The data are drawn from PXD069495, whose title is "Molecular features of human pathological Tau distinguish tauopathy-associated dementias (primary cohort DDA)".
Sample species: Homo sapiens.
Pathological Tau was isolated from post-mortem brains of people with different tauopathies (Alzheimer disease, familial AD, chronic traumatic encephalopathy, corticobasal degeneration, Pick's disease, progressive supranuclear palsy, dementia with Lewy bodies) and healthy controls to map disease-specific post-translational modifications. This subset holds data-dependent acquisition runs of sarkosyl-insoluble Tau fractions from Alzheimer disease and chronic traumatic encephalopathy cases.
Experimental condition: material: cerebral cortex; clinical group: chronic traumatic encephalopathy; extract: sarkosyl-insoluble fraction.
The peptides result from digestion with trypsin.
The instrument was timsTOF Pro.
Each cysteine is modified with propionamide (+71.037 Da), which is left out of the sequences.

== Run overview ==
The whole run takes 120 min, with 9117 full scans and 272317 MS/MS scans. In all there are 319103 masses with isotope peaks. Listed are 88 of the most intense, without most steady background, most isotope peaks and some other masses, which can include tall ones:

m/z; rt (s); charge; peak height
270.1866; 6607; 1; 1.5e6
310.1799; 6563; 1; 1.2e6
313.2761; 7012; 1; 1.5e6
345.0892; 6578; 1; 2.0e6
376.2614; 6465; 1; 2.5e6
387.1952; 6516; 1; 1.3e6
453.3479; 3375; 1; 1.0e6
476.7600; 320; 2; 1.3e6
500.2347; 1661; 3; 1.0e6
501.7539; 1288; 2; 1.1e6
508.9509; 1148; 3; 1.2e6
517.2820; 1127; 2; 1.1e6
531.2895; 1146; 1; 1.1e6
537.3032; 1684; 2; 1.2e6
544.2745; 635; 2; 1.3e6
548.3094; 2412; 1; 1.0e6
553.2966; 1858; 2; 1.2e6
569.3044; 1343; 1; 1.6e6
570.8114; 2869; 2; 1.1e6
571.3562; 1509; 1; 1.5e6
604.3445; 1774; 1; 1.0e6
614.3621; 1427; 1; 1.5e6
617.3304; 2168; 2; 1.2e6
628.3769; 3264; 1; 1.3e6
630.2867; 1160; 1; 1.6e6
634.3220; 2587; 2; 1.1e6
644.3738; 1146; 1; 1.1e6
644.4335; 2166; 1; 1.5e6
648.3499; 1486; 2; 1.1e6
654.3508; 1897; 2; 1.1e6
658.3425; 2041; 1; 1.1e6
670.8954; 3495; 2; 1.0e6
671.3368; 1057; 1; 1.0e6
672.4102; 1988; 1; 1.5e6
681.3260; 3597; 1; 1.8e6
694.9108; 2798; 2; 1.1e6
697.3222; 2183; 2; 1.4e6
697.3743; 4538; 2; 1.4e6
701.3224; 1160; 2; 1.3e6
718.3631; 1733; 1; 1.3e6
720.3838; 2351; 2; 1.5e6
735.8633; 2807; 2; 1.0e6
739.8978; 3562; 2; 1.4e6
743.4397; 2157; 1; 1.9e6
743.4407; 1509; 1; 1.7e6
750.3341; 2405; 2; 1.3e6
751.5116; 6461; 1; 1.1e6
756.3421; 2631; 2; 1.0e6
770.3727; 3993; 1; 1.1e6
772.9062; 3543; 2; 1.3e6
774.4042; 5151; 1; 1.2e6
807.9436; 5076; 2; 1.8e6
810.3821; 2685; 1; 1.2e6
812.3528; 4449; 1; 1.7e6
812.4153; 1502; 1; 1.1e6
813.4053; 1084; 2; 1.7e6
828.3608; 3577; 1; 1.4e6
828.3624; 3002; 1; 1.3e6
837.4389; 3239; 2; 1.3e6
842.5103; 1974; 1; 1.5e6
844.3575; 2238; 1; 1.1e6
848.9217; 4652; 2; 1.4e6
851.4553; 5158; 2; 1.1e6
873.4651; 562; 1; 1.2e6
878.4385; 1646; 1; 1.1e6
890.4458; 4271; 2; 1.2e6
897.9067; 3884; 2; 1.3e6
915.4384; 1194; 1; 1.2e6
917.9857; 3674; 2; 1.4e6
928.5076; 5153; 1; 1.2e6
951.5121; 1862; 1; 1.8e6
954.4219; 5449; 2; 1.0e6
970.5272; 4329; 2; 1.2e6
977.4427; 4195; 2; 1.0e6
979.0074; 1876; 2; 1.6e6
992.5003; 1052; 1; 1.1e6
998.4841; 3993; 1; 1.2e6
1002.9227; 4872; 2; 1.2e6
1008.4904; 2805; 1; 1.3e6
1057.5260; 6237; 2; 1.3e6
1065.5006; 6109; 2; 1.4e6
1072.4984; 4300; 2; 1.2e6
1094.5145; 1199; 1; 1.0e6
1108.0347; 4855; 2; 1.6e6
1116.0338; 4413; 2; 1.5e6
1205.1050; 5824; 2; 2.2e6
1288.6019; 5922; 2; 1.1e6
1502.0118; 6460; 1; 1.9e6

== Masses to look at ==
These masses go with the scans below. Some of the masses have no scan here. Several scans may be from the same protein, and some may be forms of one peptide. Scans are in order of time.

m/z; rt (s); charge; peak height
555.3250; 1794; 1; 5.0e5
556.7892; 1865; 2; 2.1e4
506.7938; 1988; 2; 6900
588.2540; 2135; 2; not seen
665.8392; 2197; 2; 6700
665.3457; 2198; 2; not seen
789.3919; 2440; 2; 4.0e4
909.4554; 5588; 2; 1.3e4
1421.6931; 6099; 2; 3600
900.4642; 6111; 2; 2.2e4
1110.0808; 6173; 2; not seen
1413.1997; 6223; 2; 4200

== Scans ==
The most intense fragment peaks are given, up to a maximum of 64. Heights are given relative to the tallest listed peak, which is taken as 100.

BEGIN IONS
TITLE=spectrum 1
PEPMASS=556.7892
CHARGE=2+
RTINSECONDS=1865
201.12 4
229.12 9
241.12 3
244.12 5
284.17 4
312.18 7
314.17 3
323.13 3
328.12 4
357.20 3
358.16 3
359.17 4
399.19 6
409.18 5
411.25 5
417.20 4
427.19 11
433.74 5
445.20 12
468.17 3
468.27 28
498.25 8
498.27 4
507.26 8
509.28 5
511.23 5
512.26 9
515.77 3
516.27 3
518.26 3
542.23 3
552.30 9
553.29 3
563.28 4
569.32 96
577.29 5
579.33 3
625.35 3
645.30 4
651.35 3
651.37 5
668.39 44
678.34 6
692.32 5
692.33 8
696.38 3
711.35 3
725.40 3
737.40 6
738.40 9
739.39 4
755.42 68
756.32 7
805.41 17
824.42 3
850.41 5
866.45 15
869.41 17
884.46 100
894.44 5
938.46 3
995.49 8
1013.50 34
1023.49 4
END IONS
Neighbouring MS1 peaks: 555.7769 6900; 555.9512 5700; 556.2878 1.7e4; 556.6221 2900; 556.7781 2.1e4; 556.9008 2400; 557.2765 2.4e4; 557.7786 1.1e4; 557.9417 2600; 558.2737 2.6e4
Matches:
* VEESVTGVHR, 99%
Fragment ions:
y8 884.46
y5 569.32
y7 755.42
y6 668.39
y9 1013.50
y4 468.27
y8-H2O 866.45
b4 445.20
b4-H2O 427.19
b2 229.12
y9-H2O 995.49
y9-H2O++ 498.25
y9++ 507.26
y2 312.18
y7-H2O 737.40
y3 411.25
a2 201.12
b6 645.30
b3 358.16
b9 938.46

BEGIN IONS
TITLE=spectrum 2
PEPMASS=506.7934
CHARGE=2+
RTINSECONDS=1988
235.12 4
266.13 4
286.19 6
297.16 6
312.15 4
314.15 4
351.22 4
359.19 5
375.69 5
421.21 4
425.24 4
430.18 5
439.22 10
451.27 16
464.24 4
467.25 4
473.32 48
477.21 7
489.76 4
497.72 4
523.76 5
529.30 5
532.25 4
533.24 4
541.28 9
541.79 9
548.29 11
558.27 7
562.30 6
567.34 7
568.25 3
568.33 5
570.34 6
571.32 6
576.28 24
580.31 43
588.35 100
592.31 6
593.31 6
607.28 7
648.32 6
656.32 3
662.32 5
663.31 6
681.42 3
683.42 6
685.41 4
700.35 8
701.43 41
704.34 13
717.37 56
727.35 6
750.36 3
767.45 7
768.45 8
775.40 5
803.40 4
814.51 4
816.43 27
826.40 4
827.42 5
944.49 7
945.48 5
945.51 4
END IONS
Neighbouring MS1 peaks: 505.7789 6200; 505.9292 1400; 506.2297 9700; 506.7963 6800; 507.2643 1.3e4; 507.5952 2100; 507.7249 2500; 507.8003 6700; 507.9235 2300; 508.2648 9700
Matches:
* E[-18.0106]SLIDGIKR, 75%
* ES[-18.0106]LIDGIKR, 5%
* ES[-18.0106]ILDGLKR, 5%
Fragment ions (top candidate):
y5 588.35
y4 473.32
y6 701.43
y8++ 451.27
y5-H2O 570.34
y5-NH3 571.32
y6-H2O 683.42
y2-NH3 286.19
b4 425.24
y6++ 351.22
y7 814.51
b3 312.15

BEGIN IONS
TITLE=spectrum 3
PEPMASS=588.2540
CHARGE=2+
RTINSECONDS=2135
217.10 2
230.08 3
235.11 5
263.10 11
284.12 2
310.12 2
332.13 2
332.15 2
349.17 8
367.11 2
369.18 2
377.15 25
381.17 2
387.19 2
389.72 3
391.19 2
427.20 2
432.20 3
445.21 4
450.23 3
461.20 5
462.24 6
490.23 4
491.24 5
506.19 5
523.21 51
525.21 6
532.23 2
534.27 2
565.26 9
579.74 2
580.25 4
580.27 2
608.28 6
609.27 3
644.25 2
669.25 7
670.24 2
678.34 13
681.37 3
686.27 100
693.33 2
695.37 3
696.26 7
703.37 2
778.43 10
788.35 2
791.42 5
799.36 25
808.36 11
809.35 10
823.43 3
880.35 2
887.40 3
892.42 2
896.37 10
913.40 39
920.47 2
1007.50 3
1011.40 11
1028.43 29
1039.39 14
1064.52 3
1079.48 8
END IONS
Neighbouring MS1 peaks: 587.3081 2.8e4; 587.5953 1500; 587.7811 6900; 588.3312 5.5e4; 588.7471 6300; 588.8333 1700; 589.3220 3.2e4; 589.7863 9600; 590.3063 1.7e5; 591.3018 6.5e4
Matches:
* FDNLYCCR, 99%
Fragment ions:
y4 686.27
y3 523.21
y6 913.40
y7 1028.43
b3 377.15
y5 799.36
b2 263.10
y7-NH3 1011.40
y6-NH3 896.37
y2 349.17
y4-NH3 669.25
a4 462.24
a2 235.11
y3-NH3 506.19
b4 490.23
internal DN 230.08
precursor-NH3++ 579.74

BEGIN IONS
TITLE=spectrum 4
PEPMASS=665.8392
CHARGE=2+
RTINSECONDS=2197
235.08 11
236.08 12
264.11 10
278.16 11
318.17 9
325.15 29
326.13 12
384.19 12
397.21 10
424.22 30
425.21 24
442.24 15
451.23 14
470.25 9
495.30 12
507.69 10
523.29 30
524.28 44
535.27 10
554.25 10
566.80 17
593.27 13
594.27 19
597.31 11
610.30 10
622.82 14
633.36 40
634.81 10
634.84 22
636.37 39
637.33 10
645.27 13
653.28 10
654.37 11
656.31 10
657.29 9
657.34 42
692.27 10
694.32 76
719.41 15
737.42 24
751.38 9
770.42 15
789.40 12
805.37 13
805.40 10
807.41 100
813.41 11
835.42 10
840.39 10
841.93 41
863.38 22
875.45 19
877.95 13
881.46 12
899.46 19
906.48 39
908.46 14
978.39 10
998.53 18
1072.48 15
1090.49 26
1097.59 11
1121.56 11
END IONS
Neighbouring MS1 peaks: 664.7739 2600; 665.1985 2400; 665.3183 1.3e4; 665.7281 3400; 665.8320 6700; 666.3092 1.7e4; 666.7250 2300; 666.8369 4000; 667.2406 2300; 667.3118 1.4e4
Matches:
* [-17.0265]-QVDVVITCTGNK, 99%
Fragment ions:
y7 807.41
y6 694.32
precursor-NH3++ 657.34
y8 906.48
b4 425.21
y5 593.27
y7-H2O 789.40
b3 326.13
a4 397.21
y3 318.17

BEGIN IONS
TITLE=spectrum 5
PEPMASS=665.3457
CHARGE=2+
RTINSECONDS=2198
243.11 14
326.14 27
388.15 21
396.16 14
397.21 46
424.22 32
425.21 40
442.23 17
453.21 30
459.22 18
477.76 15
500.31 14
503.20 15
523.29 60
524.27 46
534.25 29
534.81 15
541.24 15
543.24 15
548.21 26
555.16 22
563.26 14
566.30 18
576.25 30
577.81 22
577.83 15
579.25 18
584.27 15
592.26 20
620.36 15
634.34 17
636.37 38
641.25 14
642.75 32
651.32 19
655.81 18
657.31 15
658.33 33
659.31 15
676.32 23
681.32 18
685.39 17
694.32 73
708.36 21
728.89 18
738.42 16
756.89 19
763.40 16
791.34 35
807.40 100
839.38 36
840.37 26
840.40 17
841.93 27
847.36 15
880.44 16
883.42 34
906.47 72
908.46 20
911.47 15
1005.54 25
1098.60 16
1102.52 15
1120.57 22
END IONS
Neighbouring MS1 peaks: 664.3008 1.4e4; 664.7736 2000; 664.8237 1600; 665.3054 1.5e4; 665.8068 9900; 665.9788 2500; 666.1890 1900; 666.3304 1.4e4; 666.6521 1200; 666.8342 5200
Matches: unassigned

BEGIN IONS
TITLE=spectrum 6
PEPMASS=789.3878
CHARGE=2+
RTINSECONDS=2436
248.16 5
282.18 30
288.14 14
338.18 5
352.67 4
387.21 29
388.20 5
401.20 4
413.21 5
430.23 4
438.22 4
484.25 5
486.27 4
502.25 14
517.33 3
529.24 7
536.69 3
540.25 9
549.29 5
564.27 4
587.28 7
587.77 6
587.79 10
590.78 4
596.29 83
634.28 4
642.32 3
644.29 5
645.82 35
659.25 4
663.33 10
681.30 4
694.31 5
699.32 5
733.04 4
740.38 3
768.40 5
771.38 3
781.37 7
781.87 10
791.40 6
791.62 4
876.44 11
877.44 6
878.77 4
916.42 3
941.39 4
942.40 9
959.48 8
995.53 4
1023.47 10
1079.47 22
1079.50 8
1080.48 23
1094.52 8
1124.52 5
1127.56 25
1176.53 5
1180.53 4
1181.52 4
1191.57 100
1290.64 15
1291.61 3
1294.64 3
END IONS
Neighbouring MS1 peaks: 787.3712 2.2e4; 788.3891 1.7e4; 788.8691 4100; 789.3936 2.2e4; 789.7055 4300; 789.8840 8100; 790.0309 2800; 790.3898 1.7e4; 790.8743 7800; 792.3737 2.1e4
Matches:
* LCVPAM[+15.9949]NVNDSVTK, 99%
Fragment ions:
y11 1191.57
y11++ 596.29
y12++ 645.82
b3 387.21
y11-CH4SO 1127.56
y12 1290.64
b2 288.14
y8 876.44
y9 1023.47
y6 663.33
y11-H2O++ M+1 587.79
y10 1094.52
y9-CH4SO 959.48
y11-H2O++ 587.28
y11-NH3++ 587.77
y2 248.16
y5 549.29

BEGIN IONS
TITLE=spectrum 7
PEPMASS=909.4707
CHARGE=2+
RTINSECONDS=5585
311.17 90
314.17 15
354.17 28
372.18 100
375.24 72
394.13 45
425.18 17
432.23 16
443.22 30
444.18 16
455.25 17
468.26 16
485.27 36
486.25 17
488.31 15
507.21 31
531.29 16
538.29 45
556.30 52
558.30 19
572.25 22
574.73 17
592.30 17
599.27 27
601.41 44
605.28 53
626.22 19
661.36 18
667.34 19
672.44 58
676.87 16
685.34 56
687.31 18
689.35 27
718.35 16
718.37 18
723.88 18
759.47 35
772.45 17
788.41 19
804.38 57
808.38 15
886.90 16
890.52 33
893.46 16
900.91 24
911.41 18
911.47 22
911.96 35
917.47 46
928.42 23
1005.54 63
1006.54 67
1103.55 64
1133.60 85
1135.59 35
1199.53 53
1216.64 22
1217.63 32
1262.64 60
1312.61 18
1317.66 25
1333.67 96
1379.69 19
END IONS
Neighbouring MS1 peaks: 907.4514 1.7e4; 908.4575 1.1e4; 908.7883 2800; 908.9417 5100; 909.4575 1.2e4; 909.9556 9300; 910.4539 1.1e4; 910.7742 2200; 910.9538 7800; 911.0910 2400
Matches:
* EIEIAEQDMSALISLR, 99%
Fragment ions:
b3 372.18
y12 1333.67
y10 1133.60
y3 375.24
y9 M+1 1006.54
y9 1005.54
y11 1262.64
y6 672.44
b6 685.34
b11-H2O 1199.53
b5 556.30
b5-H2O 538.29
y5 601.41
b4 485.27
y7 759.47
y8 890.52
internal EIAE 443.22
b3-H2O 354.17
b8 928.42
y12++ 667.34
y14++ 788.41
y10-H2O++ 558.30
y13++ 723.88
b8-NH3 911.41
b12-H2O 1312.61
y4 488.31
internal EIA 314.17

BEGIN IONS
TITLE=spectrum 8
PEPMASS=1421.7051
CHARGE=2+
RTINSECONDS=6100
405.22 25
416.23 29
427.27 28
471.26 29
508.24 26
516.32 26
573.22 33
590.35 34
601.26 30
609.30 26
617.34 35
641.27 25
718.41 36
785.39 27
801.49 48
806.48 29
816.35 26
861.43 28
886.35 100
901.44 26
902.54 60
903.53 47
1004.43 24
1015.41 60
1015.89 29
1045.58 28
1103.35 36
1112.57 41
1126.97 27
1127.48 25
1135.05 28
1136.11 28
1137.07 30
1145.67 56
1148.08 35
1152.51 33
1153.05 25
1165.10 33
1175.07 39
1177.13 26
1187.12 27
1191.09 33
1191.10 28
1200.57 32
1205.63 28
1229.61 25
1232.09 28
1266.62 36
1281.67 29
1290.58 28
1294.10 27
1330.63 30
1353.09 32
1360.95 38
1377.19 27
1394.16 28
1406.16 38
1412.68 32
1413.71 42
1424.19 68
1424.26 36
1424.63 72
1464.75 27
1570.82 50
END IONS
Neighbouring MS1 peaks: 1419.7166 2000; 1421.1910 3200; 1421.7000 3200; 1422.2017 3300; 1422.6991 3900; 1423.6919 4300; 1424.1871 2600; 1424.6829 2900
Matches:
* ALGAIVYITEIDPICALQ[+0.9840]ACM[+15.9949]DGFR, 30%
* ALGAIVYITEIDPICALQACM[+15.9949]DGFR selected as M+1, 20%
The extra dalton could be deamidation or an isotope peak.
Fragment ions (top candidate):
y7 886.35
y8 1015.41
b9 902.54
b8 801.49
y20-NH3++ 1200.57
precursor-H2O++ 1412.68
y24-H2O++ 1377.19
y5 641.27

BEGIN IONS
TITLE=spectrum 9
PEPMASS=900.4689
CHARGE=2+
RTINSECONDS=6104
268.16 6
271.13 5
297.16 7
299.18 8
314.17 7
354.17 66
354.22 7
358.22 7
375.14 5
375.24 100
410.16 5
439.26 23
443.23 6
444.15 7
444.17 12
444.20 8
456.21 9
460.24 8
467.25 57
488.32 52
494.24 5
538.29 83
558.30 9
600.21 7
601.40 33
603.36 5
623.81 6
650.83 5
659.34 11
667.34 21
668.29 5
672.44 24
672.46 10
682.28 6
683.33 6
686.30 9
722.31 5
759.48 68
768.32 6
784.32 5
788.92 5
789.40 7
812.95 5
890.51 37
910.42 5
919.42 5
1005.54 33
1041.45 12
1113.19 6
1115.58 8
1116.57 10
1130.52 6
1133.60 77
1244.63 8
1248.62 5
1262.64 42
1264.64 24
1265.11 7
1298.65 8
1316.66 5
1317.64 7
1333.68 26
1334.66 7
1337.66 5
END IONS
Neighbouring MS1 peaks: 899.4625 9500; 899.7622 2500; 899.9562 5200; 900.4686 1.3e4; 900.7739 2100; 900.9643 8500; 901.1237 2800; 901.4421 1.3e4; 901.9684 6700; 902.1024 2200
Against scan 7, the neutral mass is about 18.00 Da lighter. Shared peaks include scan 7's y5, y6, y7, y8, y9, y10, y11 and y12. Shifted by that mass: that scan's b3 to 354.17, b4 to 467.25, b5 to 538.29, b6 to 667.34, b8 to 910.42.
Matches:
* [-18.0106]-EIEIAEQDMSALISLR, 75%
Fragment ions:
y3 375.24
b5 538.29
y10 1133.60
y7 759.48
b3 354.17
b4 467.25
y4 488.32
y11 1262.64
y8 890.51
y5 601.40
y9 1005.54
y12 1333.68
y6 672.44
a4 439.26
b6 667.34
internal AEQD 444.17
b9 1041.45
y10-NH3 1116.57
y10-H2O++ 558.30
y10-H2O 1115.58
y11-H2O 1244.63
internal EIA 314.17
b8 910.42
internal QDM 375.14
y12-NH3 1316.66

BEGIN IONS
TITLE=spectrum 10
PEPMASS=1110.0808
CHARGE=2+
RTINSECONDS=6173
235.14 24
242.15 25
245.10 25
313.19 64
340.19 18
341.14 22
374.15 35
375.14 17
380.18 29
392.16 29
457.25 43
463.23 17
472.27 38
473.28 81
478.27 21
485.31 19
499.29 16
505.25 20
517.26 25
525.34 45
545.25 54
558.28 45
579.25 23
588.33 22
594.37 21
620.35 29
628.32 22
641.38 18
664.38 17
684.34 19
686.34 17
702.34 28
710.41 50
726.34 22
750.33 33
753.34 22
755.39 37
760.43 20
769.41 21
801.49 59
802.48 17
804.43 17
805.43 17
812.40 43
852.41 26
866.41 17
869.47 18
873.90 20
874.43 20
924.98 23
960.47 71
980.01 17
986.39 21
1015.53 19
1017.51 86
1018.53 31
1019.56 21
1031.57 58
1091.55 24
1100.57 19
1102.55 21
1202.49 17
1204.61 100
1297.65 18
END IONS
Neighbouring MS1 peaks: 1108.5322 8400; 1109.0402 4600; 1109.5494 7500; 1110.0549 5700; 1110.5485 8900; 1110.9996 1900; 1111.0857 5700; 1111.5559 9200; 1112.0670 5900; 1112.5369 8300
Matches:
* ALGAIVYITEIDPICALQAC, 90%
Fragment ions:
y8 960.47
b4 313.19
b8 801.49
b10 1031.57
b6 525.34
y6 750.33
y3 392.16
b3 242.15
y4 505.25
y3-NH3 375.14

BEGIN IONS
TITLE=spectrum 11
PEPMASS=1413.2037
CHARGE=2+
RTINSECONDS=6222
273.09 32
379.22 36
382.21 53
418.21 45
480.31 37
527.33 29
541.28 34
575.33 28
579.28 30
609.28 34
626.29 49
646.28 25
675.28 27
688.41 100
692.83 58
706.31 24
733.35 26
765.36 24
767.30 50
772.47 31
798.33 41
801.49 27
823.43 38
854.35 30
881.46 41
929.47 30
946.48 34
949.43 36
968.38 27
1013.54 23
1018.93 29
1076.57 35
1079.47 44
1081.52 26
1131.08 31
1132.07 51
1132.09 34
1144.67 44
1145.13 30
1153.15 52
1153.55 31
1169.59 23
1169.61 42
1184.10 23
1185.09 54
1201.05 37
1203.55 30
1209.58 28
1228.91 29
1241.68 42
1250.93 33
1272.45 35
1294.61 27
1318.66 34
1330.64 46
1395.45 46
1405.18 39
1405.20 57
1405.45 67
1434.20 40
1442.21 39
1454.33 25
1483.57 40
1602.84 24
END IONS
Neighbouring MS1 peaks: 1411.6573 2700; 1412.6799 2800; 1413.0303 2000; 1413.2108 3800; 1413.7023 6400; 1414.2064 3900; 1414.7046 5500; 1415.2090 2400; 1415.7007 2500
Matches:
* ALGAIVYITEIDPICALQACMDGFR, 60%
* EGSPRDNPTAQQIMQLLREM[+15.9949]QNPR, 10%
The evidence is split between these peptides.
Fragment ions (top candidate):
b7 688.41
b11 1144.67
b12-H2O 1241.68
b8 801.49

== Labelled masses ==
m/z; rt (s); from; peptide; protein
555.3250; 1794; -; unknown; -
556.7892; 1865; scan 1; VEESVTGVHR; AHCYL1 (or a close relative)
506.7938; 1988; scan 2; E[-18.0106]SLIDGIKR (site uncertain); AHCYL1 (or a close relative)
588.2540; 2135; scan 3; FDNLYCCR; AHCYL1 (or a close relative)
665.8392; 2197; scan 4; [-17.0265]-QVDVVITCTGNK; AHCYL1
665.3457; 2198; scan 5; unknown; -
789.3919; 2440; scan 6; LCVPAM[+15.9949]NVNDSVTK; AHCYL1 (or a close relative)
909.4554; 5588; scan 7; EIEIAEQDMSALISLR; AHCYL1
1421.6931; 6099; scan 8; ALGAIVYITEIDPICALQ[+0.9840]ACM[+15.9949]DGFR (only a guess); AHCYL1, if the peptide is right
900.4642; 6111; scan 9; [-18.0106]-EIEIAEQDMSALISLR (uncertain); AHCYL1, if the peptide is right
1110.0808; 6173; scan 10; ALGAIVYITEIDPICALQAC; AHCYL1
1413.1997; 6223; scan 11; ALGAIVYITEIDPICALQACMDGFR (uncertain); AHCYL1, if the peptide is right

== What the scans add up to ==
- Scans 1, 2, 3, 4, 6, 7 and 10: 7 peptides of S-adenosylhomocysteine hydrolase-like protein 1 (AHCYL1, O43865). These scans cover residues 119-134, 252-261, 271-284, 287-303, 332-351 and 366-377 of its 530 residues. 4 of the peptides could also come from a close relative. Scans 8, 9 and 11 may belong here too.